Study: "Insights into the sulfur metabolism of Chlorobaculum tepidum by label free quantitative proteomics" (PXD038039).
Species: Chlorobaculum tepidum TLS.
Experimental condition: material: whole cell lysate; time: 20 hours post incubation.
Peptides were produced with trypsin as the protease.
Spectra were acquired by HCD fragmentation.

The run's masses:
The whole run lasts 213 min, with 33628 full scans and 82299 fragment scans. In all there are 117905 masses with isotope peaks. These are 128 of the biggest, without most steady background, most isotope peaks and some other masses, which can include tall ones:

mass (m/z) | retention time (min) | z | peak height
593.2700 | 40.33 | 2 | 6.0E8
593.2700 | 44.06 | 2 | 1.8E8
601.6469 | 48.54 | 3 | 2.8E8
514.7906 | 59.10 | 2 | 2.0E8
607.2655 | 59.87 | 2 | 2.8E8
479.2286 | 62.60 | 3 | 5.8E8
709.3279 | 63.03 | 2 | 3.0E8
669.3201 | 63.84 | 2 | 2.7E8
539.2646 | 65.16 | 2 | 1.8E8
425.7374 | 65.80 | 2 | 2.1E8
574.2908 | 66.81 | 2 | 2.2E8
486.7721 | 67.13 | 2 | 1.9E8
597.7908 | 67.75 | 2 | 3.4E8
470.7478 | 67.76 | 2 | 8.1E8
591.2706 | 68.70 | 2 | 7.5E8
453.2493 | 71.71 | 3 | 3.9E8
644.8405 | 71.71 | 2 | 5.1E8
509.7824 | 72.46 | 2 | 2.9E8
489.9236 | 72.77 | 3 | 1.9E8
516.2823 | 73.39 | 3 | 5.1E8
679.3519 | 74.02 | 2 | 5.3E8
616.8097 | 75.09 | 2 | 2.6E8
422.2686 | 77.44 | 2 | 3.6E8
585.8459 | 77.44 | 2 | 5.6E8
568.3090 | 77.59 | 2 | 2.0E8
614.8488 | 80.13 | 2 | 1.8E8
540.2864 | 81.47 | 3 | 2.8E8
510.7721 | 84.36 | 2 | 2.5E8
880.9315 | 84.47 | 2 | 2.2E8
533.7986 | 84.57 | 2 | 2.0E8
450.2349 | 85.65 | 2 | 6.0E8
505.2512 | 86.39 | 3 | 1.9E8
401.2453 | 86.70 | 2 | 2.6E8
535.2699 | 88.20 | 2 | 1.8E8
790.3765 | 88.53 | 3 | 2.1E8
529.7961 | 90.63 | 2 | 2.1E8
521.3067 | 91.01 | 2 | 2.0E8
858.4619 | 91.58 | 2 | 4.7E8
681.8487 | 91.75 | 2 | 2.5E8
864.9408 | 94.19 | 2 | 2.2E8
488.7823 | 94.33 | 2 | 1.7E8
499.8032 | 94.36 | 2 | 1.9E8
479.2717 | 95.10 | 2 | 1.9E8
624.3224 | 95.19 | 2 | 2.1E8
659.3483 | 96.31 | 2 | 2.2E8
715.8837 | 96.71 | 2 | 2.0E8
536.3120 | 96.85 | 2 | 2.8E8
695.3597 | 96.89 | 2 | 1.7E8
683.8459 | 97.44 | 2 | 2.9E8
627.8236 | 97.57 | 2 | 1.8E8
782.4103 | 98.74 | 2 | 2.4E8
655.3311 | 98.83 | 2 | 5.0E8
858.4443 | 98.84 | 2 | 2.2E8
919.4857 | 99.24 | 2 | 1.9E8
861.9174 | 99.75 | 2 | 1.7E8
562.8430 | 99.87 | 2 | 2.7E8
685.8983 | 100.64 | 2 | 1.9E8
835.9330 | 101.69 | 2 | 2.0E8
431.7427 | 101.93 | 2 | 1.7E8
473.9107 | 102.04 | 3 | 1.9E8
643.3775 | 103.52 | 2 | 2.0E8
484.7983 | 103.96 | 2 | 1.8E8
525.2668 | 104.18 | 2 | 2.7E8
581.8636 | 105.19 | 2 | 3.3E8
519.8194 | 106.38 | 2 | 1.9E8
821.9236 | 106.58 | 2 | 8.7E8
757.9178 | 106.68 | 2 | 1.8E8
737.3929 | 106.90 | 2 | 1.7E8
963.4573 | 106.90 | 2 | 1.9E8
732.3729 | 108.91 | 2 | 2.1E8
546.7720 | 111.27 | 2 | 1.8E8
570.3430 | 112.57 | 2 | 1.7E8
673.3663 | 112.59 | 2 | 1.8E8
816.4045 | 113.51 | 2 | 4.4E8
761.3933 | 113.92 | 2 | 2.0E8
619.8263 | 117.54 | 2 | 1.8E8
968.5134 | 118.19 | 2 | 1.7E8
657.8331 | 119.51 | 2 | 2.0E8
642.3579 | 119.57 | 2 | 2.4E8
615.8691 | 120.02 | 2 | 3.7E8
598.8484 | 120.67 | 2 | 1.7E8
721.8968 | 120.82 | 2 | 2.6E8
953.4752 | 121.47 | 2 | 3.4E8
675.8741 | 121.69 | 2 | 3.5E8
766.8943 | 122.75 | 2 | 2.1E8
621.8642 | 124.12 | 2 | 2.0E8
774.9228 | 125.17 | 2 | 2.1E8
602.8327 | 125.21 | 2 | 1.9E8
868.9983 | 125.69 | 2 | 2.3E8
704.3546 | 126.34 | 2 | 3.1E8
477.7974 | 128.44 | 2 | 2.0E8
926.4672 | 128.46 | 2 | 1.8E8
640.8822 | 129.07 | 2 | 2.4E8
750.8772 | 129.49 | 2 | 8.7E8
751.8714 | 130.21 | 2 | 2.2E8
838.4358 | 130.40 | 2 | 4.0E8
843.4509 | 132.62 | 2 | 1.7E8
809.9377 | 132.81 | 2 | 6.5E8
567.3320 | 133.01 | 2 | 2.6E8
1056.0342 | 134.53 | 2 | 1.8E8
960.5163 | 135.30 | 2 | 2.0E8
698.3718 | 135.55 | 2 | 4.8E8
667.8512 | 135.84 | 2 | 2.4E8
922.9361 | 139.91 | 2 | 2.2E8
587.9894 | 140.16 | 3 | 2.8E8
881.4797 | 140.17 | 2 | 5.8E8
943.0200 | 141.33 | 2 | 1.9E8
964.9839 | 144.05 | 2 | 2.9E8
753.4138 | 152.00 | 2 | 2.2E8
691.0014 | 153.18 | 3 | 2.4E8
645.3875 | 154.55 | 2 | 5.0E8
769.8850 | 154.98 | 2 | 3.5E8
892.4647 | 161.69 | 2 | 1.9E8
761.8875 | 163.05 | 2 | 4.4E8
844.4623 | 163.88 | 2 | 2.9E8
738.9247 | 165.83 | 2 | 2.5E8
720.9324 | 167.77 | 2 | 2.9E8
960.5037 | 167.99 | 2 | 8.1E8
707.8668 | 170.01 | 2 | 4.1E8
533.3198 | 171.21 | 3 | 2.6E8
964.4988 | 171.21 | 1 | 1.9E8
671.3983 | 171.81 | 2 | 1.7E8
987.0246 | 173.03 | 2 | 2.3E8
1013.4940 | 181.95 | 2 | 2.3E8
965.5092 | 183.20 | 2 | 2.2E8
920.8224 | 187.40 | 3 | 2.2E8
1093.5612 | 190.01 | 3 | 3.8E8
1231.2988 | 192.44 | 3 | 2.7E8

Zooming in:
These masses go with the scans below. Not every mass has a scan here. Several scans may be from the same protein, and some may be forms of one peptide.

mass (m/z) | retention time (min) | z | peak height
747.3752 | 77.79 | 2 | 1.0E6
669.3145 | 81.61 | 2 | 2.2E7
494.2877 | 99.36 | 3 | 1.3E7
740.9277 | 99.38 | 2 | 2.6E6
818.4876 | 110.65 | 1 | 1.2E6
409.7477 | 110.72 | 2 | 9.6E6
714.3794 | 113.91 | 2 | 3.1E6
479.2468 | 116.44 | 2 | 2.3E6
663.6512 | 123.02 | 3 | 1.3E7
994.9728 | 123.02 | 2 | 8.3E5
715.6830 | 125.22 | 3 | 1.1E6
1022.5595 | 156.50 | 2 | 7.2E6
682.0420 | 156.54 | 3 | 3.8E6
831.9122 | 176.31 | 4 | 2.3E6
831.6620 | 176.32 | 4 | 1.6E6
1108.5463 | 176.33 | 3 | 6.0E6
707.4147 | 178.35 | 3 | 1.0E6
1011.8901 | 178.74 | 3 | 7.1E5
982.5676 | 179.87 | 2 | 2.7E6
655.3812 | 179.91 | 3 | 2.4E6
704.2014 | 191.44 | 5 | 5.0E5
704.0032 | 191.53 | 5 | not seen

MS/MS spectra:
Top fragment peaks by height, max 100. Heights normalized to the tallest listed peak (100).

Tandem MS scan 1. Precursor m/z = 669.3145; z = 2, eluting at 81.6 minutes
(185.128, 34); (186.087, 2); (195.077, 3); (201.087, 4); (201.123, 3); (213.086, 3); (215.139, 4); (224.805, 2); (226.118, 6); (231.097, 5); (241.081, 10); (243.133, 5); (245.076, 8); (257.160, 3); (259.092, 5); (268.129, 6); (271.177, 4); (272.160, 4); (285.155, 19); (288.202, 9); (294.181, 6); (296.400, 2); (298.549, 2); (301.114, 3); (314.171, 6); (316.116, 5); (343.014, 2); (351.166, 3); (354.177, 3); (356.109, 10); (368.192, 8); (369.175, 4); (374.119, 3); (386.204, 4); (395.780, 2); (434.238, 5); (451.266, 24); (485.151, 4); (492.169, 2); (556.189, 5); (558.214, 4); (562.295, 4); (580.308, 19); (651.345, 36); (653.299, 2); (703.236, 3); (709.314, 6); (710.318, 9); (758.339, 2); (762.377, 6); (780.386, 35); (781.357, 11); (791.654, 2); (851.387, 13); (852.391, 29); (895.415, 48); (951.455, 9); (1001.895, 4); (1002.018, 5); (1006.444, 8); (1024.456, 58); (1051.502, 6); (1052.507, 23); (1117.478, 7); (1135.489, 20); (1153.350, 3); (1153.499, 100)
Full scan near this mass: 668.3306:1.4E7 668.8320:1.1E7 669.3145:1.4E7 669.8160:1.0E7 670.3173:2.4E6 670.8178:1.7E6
Fragment annotation:
* 288.202 = y2+ +LR
* 451.266 = y3+ +Y
* 580.308 = y4+ +E
* 651.345 = y5+ +A
* 780.386 = y6+ +E
* 895.415 = y7+ +D
* 1024.456 = y8+ +E
* 1153.499 = y9+ +E
* 185.128 = b2+ +AI
* 314.171 = b3+ +E
* 271.177 = y2-NH3+
* 434.238 = y3-NH3+
* 562.295 = y4-H2O+
* 762.377 = y6-H2O+
* 1006.444 = y8-H2O+
* 1135.489 = y9-H2O+
* 201.087 = internal EA
* 215.139 = internal IE-CO
* 231.097 = internal EE-CO
* 241.081 = internal EE-H2O
* 243.133 = internal IE
* 245.076 = internal ED
* 259.092 = internal EE
* 316.116 = internal DEA
* 356.109 = internal EED-H2O
* 374.119 = internal EED
Proposed peptide: AIEEDEAEYLR
Confidence in the match: firm
Alternative assignments: none found
Looks chimeric with: NGITVAAGQDDFK, charge 2, m/z 668.33; its peaks: b3+ 285.155, y2+ 294.181, b4+ 386.204, y6+ 709.314, y8+ 851.387, y10+ 1051.502

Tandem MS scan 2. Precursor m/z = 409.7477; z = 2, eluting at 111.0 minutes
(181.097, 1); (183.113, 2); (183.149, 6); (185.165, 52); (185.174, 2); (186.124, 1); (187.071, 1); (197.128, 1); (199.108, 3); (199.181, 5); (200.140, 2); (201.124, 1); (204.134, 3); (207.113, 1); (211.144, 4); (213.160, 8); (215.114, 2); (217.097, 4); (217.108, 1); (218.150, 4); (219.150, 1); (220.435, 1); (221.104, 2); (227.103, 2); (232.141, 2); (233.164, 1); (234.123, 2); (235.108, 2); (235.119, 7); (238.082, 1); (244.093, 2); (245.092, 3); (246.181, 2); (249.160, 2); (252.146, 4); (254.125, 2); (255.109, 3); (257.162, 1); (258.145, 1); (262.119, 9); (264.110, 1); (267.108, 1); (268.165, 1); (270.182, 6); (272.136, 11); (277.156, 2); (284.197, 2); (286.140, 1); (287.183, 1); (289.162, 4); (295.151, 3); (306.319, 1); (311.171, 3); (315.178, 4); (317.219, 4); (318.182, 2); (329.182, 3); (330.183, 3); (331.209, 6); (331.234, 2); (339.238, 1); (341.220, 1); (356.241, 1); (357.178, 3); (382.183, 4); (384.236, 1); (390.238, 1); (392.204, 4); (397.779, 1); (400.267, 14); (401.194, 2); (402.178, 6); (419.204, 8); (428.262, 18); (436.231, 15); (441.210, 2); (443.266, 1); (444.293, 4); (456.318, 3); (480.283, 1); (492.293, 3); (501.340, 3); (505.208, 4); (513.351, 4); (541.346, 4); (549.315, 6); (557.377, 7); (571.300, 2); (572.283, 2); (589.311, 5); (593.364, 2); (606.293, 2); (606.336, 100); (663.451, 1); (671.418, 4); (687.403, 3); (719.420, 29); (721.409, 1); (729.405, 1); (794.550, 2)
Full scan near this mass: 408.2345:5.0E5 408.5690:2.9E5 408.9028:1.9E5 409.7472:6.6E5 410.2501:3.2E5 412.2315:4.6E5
Fragment annotation:
* 289.162 = y2+ +NR
* 436.231 = y3+ +F
* 549.315 = y4+ +L
* 606.336 = y5+ +G
* 719.420 = y6+ +L
* 213.160 = b2+ +VL
* 270.182 = b3+ +G
* 272.136 = y2-NH3+
* 419.204 = y3-NH3+
* 589.311 = y5-NH3+
* 185.165 = a2+
* 234.123 = internal FN-CO
* 262.119 = internal FN
* 284.197 = internal LGL
* 318.182 = internal GLF
Proposed peptide: VLGLFNR
Confidence in the match: firm
Alternative assignments: none found

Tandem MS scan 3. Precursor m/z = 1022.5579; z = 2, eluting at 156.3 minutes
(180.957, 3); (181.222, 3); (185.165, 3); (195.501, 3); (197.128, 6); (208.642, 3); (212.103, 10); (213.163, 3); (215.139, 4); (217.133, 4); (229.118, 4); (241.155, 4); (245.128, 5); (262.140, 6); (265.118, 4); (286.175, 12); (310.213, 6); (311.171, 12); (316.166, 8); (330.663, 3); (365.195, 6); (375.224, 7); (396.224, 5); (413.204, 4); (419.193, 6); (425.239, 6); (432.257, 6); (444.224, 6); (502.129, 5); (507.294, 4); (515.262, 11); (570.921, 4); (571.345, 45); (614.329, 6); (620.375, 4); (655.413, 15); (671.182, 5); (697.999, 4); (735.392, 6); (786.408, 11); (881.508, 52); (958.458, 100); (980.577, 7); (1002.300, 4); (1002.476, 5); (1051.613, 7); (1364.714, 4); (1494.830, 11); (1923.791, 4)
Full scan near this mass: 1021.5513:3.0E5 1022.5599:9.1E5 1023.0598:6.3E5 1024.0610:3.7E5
Fragment annotation:
* 262.140 = y2+ +DK
* 375.224 = y3+ +I
* 571.345 = y5+ +PV
* 881.508 = y8+ +PNV
* 980.577 = y9+ +V
* 1051.613 = y10+ +A
* 1494.830 = y14+
* 286.175 = b3+ +TAI
* 310.213 = internal PVI
* 311.171 = internal VPN
* 316.166 = internal PFA
* 396.224 = internal QAVP
* 425.239 = internal PVID
* 444.224 = internal PFAQ
* 507.294 = internal PNVPV
* 515.262 = internal PFAQA
* 614.329 = internal PFAQAV
* 620.375 = internal PNVPVI
Proposed peptide: TAIYTPFAQAVPNVPVIDK
Confidence in the match: good
Alternative assignments: none found

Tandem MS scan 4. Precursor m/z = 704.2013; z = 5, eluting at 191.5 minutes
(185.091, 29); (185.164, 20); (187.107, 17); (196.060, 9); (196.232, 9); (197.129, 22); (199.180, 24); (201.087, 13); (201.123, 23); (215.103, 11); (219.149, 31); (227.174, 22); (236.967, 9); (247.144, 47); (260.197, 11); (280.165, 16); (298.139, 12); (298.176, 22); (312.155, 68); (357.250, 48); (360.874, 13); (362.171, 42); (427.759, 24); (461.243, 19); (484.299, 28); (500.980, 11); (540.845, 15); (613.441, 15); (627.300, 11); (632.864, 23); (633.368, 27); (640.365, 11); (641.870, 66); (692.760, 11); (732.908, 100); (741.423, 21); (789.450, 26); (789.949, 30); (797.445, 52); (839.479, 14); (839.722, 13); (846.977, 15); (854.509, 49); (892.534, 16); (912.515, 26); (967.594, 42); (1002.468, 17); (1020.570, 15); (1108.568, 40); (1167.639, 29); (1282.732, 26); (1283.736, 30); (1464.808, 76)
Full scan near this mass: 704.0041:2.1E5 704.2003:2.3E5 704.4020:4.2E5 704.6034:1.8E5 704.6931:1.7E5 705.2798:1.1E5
Fragment annotation: no ion series assigned
Proposed peptide: no reliable match

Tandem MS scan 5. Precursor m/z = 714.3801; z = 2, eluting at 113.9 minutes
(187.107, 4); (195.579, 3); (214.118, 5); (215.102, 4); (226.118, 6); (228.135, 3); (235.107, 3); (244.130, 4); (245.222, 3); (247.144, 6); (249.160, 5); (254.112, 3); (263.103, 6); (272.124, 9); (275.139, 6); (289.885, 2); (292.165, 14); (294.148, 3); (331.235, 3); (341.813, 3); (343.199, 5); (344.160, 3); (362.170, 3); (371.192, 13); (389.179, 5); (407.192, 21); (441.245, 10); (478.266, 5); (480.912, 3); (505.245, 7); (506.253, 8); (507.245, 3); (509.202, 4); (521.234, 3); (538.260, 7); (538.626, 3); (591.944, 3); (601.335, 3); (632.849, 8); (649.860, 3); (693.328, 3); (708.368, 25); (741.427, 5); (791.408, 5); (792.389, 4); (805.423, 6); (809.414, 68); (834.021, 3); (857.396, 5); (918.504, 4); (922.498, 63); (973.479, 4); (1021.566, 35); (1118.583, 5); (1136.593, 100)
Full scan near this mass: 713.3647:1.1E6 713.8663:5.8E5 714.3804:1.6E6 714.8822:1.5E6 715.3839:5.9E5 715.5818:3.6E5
Fragment annotation:
* 538.260 = y4+
* 708.368 = y6+ +GL
* 809.414 = y7+ +T
* 922.498 = y8+ +I
* 1021.566 = y9+ +V
* 1136.593 = y10+ +D
* 632.849 = y11++ +K
* 292.165 = b2+ +YK
* 407.192 = b3+ +D
* 521.234 = y4-NH3+
* 791.408 = y7-H2O+
* 792.389 = y7-NH3+
* 1118.583 = y10-H2O+
* 275.139 = b2-NH3+
* 389.179 = b3-H2O+
* 601.335 = b5-H2O+
* 187.107 = internal DV-CO
* 215.102 = internal DV
* 235.107 = internal SF
* 244.130 = internal KD
* 343.199 = internal KDV
Proposed peptide: YKDVITGLSFER
Confidence in the match: firm
Alternative assignments: none found

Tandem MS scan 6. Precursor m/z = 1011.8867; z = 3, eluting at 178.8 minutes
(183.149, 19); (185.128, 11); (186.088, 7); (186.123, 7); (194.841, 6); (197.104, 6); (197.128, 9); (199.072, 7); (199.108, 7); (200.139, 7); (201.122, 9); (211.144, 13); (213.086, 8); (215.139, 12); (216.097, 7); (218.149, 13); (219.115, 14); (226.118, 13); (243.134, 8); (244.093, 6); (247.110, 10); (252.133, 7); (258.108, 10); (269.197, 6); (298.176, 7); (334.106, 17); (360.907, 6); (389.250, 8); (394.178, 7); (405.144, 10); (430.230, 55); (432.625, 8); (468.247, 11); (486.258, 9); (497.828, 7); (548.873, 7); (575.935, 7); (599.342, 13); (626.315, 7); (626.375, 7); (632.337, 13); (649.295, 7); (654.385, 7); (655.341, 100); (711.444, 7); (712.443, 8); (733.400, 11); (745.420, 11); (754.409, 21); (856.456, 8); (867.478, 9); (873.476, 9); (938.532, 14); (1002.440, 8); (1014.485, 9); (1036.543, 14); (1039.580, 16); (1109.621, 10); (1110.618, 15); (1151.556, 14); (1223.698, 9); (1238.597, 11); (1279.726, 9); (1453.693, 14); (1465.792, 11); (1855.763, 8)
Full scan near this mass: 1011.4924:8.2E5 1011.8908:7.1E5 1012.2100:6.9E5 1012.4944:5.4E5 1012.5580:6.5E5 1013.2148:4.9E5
Fragment annotation:
* 218.149 = y2+ +AK
* 430.230 = y4+ +PD
* 655.341 = y6+ +PQ
* 754.409 = y7+ +V
* 938.532 = y9+ +AI
* 1039.580 = y10+ +T
* 1110.618 = y11+ +A
* 1223.698 = y12+ +L
* 486.258 = b5+
* 599.342 = b6+ +L
* 1109.621 = b11+
* 1279.726 = b13+ +VA
* 1465.792 = b15+ +AD
* 733.400 = b15++
* 856.456 = b17++ +M[+15.9949]V
* 200.139 = y2-H2O+
* 201.122 = y2-NH3+
* 468.247 = b5-H2O+
* 185.128 = internal LA
* 186.123 = internal GK
* 197.128 = internal PV
* 213.086 = internal PD
* 215.139 = internal TL
* 219.115 = internal M[+15.9949]V-CO
* 226.118 = internal PQ
* 247.110 = internal M[+15.9949]V
* 258.108 = internal AAD
* 334.106 = internal ADM[+15.9949]
* 405.144 = internal AADM[+15.9949]
Proposed peptide: GVDTLLGKPVEVAADM[+15.9949]VVLATAIVPQPDAK
Confidence in the match: firm
Alternative assignments: none found

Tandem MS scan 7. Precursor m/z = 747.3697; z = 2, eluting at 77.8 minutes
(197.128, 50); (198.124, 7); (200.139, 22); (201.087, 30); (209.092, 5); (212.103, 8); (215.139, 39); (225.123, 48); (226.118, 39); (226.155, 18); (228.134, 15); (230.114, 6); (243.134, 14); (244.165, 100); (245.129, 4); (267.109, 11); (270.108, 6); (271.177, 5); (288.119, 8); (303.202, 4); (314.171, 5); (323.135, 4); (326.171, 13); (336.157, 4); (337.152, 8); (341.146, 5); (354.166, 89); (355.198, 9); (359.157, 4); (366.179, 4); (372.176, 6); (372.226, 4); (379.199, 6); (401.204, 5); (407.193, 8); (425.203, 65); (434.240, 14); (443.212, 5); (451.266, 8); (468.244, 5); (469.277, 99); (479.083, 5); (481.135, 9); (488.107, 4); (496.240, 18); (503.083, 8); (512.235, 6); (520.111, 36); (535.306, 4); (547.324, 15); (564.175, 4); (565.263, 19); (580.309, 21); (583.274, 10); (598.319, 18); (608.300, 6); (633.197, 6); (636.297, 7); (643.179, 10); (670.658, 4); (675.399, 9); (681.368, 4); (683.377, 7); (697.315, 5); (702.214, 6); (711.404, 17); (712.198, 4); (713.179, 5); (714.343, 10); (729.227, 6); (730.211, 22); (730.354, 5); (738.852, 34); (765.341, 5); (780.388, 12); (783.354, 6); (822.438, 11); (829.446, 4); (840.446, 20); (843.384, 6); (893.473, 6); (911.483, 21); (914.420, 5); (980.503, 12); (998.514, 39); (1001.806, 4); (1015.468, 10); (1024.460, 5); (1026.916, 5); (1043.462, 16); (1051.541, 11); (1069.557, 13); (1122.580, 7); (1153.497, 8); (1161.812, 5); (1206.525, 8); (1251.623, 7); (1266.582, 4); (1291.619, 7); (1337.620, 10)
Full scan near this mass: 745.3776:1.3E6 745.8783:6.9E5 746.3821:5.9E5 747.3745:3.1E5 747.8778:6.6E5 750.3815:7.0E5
Relative to scan 1, this peptide measures about 156.11 Da heavier. Shared peaks include that scan's y3+, y4+, y6+, y8+ and y9+.
Fragment annotation:
* 451.266 = y3+ +YLR
* 580.309 = y4+ +E
* 780.388 = y6+ +EA
* 1024.460 = y8+ +ED
* 1153.497 = y9+ +E
* 1266.582 = y10+ +I
* 1337.620 = y11+ +A
* 714.343 = b6+
* 843.384 = b7+ +E
* 914.420 = b8+ +A
* 1043.462 = b9+ +E
* 1206.525 = b10+ +Y
* 271.177 = y2-NH3+
* 434.240 = y3-NH3+
* 697.315 = b6-NH3+
* 1015.468 = a9+
* 738.852 = p-NH3++
Proposed peptide: RAIEEDEAEYLR
Confidence in the match: good
Alternative assignments: none found

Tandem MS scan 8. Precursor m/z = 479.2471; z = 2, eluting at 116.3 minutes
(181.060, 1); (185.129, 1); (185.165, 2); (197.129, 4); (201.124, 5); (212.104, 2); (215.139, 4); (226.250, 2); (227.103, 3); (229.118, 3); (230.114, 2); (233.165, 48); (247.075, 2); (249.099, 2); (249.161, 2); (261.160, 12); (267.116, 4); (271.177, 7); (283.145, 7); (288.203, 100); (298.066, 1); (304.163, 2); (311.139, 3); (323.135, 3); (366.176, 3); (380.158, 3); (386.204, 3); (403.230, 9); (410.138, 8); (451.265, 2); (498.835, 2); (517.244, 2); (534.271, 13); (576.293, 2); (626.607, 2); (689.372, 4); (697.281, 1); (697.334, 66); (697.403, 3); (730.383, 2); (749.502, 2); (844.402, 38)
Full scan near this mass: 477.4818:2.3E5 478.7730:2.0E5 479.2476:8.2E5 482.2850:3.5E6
Fragment annotation:
* 288.203 = y2+ +IR
* 403.230 = y3+ +D
* 534.271 = y4+ +M
* 697.334 = y5+ +Y
* 844.402 = y6+ +F
* 261.160 = b2+ +IF
* 271.177 = y2-NH3+
* 386.204 = y3-NH3+
* 517.244 = y4-NH3+
* 233.165 = a2+
* 201.124 = internal DI-CO
* 229.118 = internal DI
* 247.075 = internal MD
* 283.145 = internal FY-CO
* 311.139 = internal FY
* 410.138 = internal YMD
Proposed peptide: IFYMDIR
Confidence in the match: firm
Alternative assignments: none found

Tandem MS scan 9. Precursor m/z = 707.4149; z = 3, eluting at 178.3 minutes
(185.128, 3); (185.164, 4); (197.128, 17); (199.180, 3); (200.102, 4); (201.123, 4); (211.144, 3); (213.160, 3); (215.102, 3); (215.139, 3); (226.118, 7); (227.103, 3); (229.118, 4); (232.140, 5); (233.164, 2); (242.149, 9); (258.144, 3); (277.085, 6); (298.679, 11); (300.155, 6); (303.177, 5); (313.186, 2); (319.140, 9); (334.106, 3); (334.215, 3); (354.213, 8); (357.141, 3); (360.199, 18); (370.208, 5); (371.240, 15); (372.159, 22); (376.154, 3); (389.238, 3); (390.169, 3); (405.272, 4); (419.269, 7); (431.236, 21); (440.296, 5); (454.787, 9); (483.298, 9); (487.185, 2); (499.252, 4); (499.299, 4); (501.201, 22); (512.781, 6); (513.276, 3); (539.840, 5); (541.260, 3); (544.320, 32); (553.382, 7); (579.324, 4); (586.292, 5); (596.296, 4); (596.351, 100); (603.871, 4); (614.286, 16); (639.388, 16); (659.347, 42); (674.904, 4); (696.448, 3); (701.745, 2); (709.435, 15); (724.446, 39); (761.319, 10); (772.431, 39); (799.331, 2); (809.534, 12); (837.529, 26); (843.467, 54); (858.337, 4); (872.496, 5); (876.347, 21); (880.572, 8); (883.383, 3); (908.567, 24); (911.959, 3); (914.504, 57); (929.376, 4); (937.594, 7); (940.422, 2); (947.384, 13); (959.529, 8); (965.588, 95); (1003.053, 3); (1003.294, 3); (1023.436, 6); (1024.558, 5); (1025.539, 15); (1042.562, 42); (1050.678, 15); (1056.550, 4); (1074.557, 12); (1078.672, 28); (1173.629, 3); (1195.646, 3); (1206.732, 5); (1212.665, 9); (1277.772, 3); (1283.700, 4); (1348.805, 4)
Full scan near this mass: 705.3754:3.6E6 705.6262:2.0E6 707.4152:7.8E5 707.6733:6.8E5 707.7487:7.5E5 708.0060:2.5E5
Fragment annotation:
* 232.140 = y2+ +GR
* 303.177 = y3+ +A
* 360.199 = y4+ +G
* 431.236 = y5+ +A
* 544.320 = y6+ +I
* 659.347 = y7+ +D
* 772.431 = y8+ +L
* 843.467 = y9+ +A
* 914.504 = y10+ +A
* 1042.562 = y11+ +Q
* 1212.665 = y13+ +GI
* 1283.700 = y14+ +A
* 440.296 = b4+
* 553.382 = b5+ +I
* 334.215 = b7++ +GG
* 724.446 = b8+ +G
* 837.529 = b9+ +I
* 419.269 = b9++
* 908.567 = b10+ +A
* 454.787 = b10++
* 965.588 = b11+ +G
* 483.298 = b11++
* 1078.672 = b12+ +I
* 539.840 = b12++
* 1206.732 = b13+ +Q
* 603.871 = b13++
* 1277.772 = b14+ +A
* 639.388 = b14++
* 1348.805 = b15+ +A
* 674.904 = b15++
* 1024.558 = y11-H2O+
* 1025.539 = y11-NH3+
* 512.781 = y11-H2O++
* 513.276 = y11-NH3++
* 1195.646 = y13-NH3+
* 354.213 = b8-NH3++
* 696.448 = a8+
* 809.534 = a9+
* 880.572 = a10+
* 937.594 = a11+
* 1050.678 = a12+
* 701.745 = p-NH3+++
* 185.128 = internal AL
* 185.164 = internal LV-CO
* 200.102 = internal QA
* 201.123 = internal LD-CO
* 213.160 = internal LV
* 229.118 = internal LD
* 242.149 = internal IQ
* 300.155 = internal ALD
* 313.186 = internal IQA
* 370.208 = internal AGIQ
Proposed peptide: RALVIGGGIAGIQAALDIAGAGR
Confidence in the match: firm
Alternative assignments: none found

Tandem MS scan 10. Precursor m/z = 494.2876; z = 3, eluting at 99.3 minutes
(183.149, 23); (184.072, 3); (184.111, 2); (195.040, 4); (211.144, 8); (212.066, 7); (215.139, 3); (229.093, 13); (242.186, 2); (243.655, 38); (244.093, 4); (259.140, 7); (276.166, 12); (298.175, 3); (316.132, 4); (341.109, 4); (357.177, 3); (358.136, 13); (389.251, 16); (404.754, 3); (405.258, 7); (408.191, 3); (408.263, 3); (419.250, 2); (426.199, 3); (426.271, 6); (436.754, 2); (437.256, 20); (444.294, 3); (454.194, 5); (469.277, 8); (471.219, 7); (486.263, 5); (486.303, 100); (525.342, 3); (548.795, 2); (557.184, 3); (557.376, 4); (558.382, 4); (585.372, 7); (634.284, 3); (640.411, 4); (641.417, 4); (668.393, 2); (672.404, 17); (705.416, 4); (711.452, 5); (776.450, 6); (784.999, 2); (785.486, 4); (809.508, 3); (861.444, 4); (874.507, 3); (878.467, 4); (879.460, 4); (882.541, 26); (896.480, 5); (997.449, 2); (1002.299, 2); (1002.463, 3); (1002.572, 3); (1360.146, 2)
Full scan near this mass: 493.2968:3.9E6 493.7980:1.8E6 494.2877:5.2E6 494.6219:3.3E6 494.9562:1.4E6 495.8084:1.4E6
Fragment annotation:
* 276.166 = y2+ +TR
* 389.251 = y3+ +I
* 486.303 = y4+ +P
* 243.655 = y4++
* 585.372 = y5+ +V
* 672.404 = y6+ +S
* 785.486 = y7+ +I
* 882.541 = y8+ +P
* 229.093 = b2+ +NN
* 358.136 = b3+ +E
* 471.219 = b4+ +L
* 896.480 = b8+
* 259.140 = y2-NH3+
* 469.277 = y4-NH3+
* 212.066 = b2-NH3+
* 341.109 = b3-NH3+
* 454.194 = b4-NH3+
* 878.467 = b8-H2O+
* 879.460 = b8-NH3+
* 183.149 = internal PI-CO
* 211.144 = internal PI
* 215.139 = internal IT
* 242.186 = internal LK
* 244.093 = internal NE
* 298.175 = internal PIS
* 357.177 = internal NEL
* 426.271 = internal KPIS
Proposed peptide: NNELKPISVPITR
Confidence in the match: firm
Alternative assignments: none found

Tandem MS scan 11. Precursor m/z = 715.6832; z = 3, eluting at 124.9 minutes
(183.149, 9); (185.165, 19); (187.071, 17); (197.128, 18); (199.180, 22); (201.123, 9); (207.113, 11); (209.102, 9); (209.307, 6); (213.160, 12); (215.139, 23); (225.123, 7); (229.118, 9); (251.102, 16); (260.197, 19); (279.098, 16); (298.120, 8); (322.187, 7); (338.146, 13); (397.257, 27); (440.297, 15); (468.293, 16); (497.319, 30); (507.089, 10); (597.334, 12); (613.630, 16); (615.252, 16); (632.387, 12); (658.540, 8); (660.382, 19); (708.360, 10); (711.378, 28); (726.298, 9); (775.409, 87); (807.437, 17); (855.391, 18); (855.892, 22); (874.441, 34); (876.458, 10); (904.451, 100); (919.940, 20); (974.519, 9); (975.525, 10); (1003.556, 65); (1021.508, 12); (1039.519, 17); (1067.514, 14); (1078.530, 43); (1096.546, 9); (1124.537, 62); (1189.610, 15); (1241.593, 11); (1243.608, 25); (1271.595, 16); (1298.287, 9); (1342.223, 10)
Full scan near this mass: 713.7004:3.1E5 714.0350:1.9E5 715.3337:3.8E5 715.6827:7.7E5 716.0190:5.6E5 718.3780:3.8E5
Fragment annotation:
* 260.197 = y2+ +LK
* 397.257 = y3+ +H
* 468.293 = y4+ +A
* 597.334 = y5+ +E
* 711.378 = y6+ +N
* 874.441 = y7+ +Y
* 1021.508 = y8+ +F
* 1078.530 = y9+ +G
* 1241.593 = y10+ +Y
* 440.297 = b4+
* 497.319 = b5+ +G
* 660.382 = b6+ +Y
* 775.409 = b7+ +D
* 904.451 = b8+ +E
* 1067.514 = b9+ +Y
* 1124.537 = b10+ +G
* 1271.595 = b11+ +F
* 632.387 = a6+
* 876.458 = a8+
* 1039.519 = a9+
* 1096.546 = a10+
* 1243.608 = a11+
* 209.102 = internal AH
* 251.102 = internal YD-CO
* 279.098 = internal YD
* 322.187 = internal AHL
* 338.146 = internal EAH
Proposed peptide: RIGIGYDEYGFYNEAHLK
Confidence in the match: firm
Alternative assignments: none found

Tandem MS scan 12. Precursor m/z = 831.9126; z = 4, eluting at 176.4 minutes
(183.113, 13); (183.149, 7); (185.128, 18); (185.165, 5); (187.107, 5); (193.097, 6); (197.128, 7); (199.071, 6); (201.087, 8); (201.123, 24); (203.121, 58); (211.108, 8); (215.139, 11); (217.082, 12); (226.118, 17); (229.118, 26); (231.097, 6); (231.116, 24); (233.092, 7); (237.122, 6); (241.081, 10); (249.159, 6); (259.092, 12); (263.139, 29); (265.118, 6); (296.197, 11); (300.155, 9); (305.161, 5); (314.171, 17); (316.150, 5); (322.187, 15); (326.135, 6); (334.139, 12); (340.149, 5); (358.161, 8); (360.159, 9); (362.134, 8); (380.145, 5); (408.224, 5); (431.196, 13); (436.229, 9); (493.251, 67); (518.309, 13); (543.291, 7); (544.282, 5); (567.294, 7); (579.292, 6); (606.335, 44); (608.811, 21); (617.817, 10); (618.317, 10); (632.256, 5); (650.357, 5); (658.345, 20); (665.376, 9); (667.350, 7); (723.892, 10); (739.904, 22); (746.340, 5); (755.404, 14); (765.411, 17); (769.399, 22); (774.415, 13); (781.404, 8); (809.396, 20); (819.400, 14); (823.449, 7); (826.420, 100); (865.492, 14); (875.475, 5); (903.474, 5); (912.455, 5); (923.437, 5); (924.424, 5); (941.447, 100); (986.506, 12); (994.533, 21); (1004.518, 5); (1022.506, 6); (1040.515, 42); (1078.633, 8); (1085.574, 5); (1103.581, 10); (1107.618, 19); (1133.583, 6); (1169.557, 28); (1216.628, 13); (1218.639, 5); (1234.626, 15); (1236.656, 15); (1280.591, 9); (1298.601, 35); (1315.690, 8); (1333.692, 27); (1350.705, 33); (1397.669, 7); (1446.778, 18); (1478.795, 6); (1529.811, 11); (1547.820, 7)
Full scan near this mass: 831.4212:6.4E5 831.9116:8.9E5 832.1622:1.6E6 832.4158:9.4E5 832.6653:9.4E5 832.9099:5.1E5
Fragment annotation:
* 322.187 = y2+ +FR
* 436.229 = y3+ +N
* 493.251 = y4+ +G
* 606.335 = y5+ +I
* 769.399 = y6+ +Y
* 826.420 = y7+ +G
* 941.447 = y8+ +D
* 1040.515 = y9+ +V
* 1169.557 = y10+ +E
* 1298.601 = y11+ +E
* 1397.669 = y12+ +V
* 231.116 = b2+ +MV
* 360.159 = b3+ +E
* 431.196 = b4+ +A
* 544.282 = b5+ +I
* 809.396 = b7+ +QH
* 1133.583 = b10+ +PNI
* 567.294 = b10++
* 1234.626 = b11+ +T
* 617.817 = b11++
* 1333.692 = b12+ +V
* 667.350 = b12++
* 1446.778 = b13+ +L
* 723.892 = b13++
* 1547.820 = b14+ +T
* 774.415 = b14++
* 305.161 = y2-NH3+
* 923.437 = y8-H2O+
* 924.424 = y8-NH3+
* 1022.506 = y9-H2O+
* 1280.591 = y11-H2O+
* 608.811 = b11-H2O++
* 1315.690 = b12-H2O+
* 658.345 = b12-H2O++
* 1529.811 = b14-H2O+
* 765.411 = b14-H2O++
* 1004.518 = b18-H2O++
* 203.121 = a2+
* 781.404 = a7+
* 183.113 = internal TV-H2O
* 185.128 = internal AI
* 197.128 = internal IT-H2O
* 199.071 = internal SE-H2O
* 201.087 = internal EA
* 201.123 = internal TV
* 211.108 = internal VE-H2O
* 215.139 = internal IT
* 217.082 = internal SE
* 229.118 = internal VE
* 231.097 = internal EE-CO
* 237.122 = internal TY-CO
* 241.081 = internal EE-H2O
* 259.092 = internal EE
* 265.118 = internal TY
* 300.155 = internal VEA
* 314.171 = internal EAI
* 316.150 = internal SEV
* 340.149 = internal EVE-H2O
* 358.161 = internal EVE
* 362.134 = internal YSE-H2O
* 380.145 = internal YSE
* 618.317 = b11++ M+1
Proposed peptide: MVEAIQHPNITVLTYSEVEEVDGYIGNFR via the M+1 peak
Confidence in the match: firm
Alternative assignments: none found

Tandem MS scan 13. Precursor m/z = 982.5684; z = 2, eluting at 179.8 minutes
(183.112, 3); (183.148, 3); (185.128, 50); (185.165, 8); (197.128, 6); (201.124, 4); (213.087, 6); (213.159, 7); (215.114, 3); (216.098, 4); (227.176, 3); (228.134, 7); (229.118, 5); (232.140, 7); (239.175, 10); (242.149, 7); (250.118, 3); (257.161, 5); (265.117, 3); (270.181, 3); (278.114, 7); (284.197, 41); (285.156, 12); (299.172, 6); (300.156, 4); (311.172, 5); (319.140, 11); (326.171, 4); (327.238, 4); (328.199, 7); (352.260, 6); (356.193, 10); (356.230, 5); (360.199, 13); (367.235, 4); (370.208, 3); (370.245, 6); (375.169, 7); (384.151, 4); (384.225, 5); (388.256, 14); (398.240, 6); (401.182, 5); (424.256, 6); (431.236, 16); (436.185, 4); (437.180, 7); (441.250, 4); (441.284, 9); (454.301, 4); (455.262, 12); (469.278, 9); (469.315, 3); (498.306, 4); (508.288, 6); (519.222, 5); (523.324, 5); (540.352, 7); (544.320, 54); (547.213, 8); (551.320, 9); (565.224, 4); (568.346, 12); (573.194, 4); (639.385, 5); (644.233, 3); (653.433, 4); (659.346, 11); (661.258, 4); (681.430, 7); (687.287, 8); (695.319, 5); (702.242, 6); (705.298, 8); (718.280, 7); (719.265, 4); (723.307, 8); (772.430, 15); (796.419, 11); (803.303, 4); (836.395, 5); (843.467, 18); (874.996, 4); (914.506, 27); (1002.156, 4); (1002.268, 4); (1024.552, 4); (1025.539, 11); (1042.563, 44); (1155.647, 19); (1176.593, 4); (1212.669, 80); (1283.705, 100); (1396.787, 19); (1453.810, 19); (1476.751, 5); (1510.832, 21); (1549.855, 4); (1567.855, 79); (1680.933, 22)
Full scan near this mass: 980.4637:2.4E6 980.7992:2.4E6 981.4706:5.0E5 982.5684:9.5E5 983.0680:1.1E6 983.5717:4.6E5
Against scan 9, this peptide measures about 156.10 Da lighter. Recurring here: scan 9's y6+, y7+, y8+, y9+, y10+, y11+, y13+ and y14+. Shifted by that mass: scan 9's b4+ to 284.197 (b3+ here), b8+ to 568.346 (b7+ here), b9+ to 681.430 (b8+ here).
Fragment annotation:
* 232.140 = y2+ +GR
* 360.199 = y4+ +GA
* 431.236 = y5+ +A
* 544.320 = y6+ +I
* 659.346 = y7+ +D
* 772.430 = y8+ +L
* 843.467 = y9+ +A
* 914.506 = y10+ +A
* 1042.563 = y11+ +Q
* 1155.647 = y12+ +I
* 1212.669 = y13+ +G
* 1283.705 = y14+ +A
* 1396.787 = y15+ +I
* 1453.810 = y16+ +G
* 1510.832 = y17+ +G
* 1567.855 = y18+ +G
* 1680.933 = y19+ +I
* 185.128 = b2+ +AL
* 284.197 = b3+ +V
* 454.301 = b5+ +IG
* 568.346 = b7+ +GG
* 681.430 = b8+ +I
* 215.114 = y2-NH3+
* 1024.552 = y11-H2O+
* 1025.539 = y11-NH3+
* 1549.855 = y18-H2O+
* 540.352 = a7+
* 653.433 = a8+
* 185.165 = internal LV-CO
* 201.124 = internal LD-CO
* 213.159 = internal LV
* 228.134 = internal IGG
* 229.118 = internal LD
* 242.149 = internal IQ
* 270.181 = internal VIG
* 285.156 = internal IGGG
* 299.172 = internal GIQ
* 300.156 = internal ALD
* 370.208 = internal AGIQ
* 384.225 = internal IQAA
Proposed peptide: ALVIGGGIAGIQAALDIAGAGR
Confidence in the match: firm
Alternative assignments: none found

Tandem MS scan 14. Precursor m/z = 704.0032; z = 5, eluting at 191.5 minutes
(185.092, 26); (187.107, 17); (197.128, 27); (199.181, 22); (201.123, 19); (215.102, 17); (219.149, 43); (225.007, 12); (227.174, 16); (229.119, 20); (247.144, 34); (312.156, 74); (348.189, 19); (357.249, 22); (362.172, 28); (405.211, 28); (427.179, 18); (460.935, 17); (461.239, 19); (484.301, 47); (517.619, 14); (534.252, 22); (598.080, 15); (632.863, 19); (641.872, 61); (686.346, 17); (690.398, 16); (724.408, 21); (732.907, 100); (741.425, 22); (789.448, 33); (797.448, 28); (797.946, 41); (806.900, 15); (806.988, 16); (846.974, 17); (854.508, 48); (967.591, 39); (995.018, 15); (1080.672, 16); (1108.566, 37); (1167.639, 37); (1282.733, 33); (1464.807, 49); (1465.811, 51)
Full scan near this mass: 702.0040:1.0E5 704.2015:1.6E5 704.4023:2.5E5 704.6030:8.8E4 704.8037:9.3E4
Fragment annotation: no ion series assigned
Proposed peptide: unidentified

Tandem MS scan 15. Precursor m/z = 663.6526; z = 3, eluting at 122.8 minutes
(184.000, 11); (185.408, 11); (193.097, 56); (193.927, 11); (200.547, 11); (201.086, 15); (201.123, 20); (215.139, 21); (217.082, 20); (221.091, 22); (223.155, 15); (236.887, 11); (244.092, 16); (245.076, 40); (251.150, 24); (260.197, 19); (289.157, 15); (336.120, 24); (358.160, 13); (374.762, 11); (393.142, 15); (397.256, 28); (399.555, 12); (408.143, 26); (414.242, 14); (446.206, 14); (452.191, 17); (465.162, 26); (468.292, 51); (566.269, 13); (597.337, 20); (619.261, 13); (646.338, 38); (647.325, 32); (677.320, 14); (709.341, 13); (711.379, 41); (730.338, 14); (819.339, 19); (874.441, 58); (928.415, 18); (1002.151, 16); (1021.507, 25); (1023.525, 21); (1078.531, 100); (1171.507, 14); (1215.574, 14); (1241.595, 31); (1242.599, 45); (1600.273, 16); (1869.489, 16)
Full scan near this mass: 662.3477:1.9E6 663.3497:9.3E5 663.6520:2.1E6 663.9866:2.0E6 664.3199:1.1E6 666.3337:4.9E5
Relative to scan 11, this peptide measures about 156.09 Da lighter. The peaks in common include that scan's y3+, y4+, y5+, y6+, y7+, y8+, y9+ and y10+.
Fragment annotation:
* 260.197 = y2+ +LK
* 397.256 = y3+ +H
* 468.292 = y4+ +A
* 597.337 = y5+ +E
* 711.379 = y6+ +N
* 874.441 = y7+ +Y
* 1021.507 = y8+ +F
* 1078.531 = y9+ +G
* 1241.595 = y10+ +Y
* 730.338 = b7-H2O+
* 336.120 = internal GYD
* 408.143 = internal YDE
* 452.191 = internal NEAH
* 465.162 = internal GYDE
* 1242.599 = y10+ M+1
Proposed peptide: IGIGYDEYGFYNEAHLK
Confidence in the match: firm
Alternative assignments: none found

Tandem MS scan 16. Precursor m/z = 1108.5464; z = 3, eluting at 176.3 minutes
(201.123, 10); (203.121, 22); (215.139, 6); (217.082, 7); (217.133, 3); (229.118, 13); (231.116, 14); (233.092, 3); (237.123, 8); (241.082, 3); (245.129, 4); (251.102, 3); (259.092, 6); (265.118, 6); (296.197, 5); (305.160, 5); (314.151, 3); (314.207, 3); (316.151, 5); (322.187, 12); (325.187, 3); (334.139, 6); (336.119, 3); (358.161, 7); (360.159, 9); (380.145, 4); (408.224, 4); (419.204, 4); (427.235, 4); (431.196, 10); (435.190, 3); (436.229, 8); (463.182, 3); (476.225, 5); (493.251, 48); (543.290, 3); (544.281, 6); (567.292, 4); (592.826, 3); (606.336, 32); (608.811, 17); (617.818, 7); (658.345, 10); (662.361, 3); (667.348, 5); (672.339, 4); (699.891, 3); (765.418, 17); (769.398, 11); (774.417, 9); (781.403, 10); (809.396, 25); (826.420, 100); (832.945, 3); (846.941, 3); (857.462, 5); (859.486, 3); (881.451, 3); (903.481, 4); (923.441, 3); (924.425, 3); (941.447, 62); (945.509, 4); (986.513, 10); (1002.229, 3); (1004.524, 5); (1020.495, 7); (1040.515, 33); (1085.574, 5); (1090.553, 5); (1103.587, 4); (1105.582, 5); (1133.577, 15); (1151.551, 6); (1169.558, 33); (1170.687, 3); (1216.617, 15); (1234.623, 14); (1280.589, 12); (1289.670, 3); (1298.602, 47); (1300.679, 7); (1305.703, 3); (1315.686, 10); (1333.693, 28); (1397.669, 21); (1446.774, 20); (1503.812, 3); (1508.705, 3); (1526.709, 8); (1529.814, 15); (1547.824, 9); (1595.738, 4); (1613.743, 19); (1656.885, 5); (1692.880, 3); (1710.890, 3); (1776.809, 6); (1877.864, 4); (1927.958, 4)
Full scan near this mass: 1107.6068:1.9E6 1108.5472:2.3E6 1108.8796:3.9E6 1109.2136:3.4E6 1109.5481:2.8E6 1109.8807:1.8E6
Fragment annotation:
* 322.187 = y2+ +FR
* 436.229 = y3+ +N
* 493.251 = y4+ +G
* 606.336 = y5+ +I
* 769.398 = y6+ +Y
* 826.420 = y7+ +G
* 941.447 = y8+ +D
* 1040.515 = y9+ +V
* 1169.558 = y10+ +E
* 1298.602 = y11+ +E
* 1397.669 = y12+ +V
* 1526.709 = y13+ +E
* 1613.743 = y14+ +S
* 1776.809 = y15+ +Y
* 1877.864 = y16+ +T
* 231.116 = b2+ +MV
* 360.159 = b3+ +E
* 431.196 = b4+ +A
* 544.281 = b5+ +I
* 672.339 = b6+ +Q
* 809.396 = b7+ +H
* 1020.495 = b9+ +PN
* 1133.577 = b10+ +I
* 567.292 = b10++
* 1234.623 = b11+ +T
* 617.818 = b11++
* 1333.693 = b12+ +V
* 667.348 = b12++
* 1446.774 = b13+ +L
* 1547.824 = b14+ +T
* 774.417 = b14++
* 1710.890 = b15+ +Y
* 305.160 = y2-NH3+
* 419.204 = y3-NH3+
* 476.225 = y4-NH3+
* 923.441 = y8-H2O+
* 924.425 = y8-NH3+
* 1151.551 = y10-H2O+
* 1280.589 = y11-H2O+
* 1508.705 = y13-H2O+
* 1595.738 = y14-H2O+
* 1216.617 = b11-H2O+
* 608.811 = b11-H2O++
* 1315.686 = b12-H2O+
* 658.345 = b12-H2O++
* 1529.814 = b14-H2O+
* 1692.880 = b15-H2O+
* 846.941 = b15-H2O++
* 203.121 = a2+
* 781.403 = a7+
* 1105.582 = a10+
* 1305.703 = a12+
* 201.123 = internal TV
* 215.139 = internal IT
* 217.082 = internal SE
* 229.118 = internal VE
* 233.092 = internal YS-H2O
* 237.123 = internal TY-CO
* 241.082 = internal EE-H2O
* 251.102 = internal YS
* 259.092 = internal EE
* 265.118 = internal TY
* 296.197 = internal ITV-H2O
* 314.207 = internal ITV
* 316.151 = internal SEV
* 325.187 = internal PNI
* 336.119 = internal DGY
* 358.161 = internal EVE
* 380.145 = internal YSE
* 435.190 = internal VDGY
Proposed peptide: MVEAIQHPNITVLTYSEVEEVDGYIGNFR
Confidence in the match: firm
Alternative assignments: none found

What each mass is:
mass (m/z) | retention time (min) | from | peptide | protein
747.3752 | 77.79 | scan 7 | RAIEEDEAEYLR | hdrA-2
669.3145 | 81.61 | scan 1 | AIEEDEAEYLR | hdrA-2
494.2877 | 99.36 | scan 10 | NNELKPISVPITR | hdrA-2
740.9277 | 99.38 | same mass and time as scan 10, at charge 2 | NNELKPISVPITR | hdrA-2
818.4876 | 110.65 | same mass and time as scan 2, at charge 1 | VLGLFNR | hdrA-2
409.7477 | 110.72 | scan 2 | VLGLFNR | hdrA-2
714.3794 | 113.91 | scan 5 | YKDVITGLSFER | hdrA-2
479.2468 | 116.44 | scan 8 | IFYMDIR | hdrA-2
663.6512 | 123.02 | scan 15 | IGIGYDEYGFYNEAHLK | hdrA-2
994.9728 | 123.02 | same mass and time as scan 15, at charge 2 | IGIGYDEYGFYNEAHLK | hdrA-2
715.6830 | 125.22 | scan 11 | RIGIGYDEYGFYNEAHLK | hdrA-2
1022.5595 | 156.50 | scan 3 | TAIYTPFAQAVPNVPVIDK | hdrA-2
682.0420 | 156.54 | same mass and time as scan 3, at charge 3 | TAIYTPFAQAVPNVPVIDK | hdrA-2
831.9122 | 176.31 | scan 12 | MVEAIQHPNITVLTYSEVEEVDGYIGNFR via the M+1 peak | hdrA-2
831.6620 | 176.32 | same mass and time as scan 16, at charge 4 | MVEAIQHPNITVLTYSEVEEVDGYIGNFR | hdrA-2
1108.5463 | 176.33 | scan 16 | MVEAIQHPNITVLTYSEVEEVDGYIGNFR | hdrA-2
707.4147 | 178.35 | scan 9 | RALVIGGGIAGIQAALDIAGAGR | hdrA-2
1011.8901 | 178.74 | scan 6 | GVDTLLGKPVEVAADM[+15.9949]VVLATAIVPQPDAK | hdrA-2
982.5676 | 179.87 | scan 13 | ALVIGGGIAGIQAALDIAGAGR | hdrA-2
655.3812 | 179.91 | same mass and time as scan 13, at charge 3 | ALVIGGGIAGIQAALDIAGAGR | hdrA-2
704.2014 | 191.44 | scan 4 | unknown | -
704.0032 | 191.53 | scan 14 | unknown | -

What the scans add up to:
- Scans 1, 2, 3, 5, 6, 7, 8, 9, 10, 11, 12, 13, 15 and 16: 13 peptides of Heterodisulfide reductase, subunit A (hdrA-2, Q8KD11). These scans cover residues 140-175, 211-239, 281-299, 361-372, 440-446, 458-469, 486-515, 520-537 and 574-580 of its 668 residues.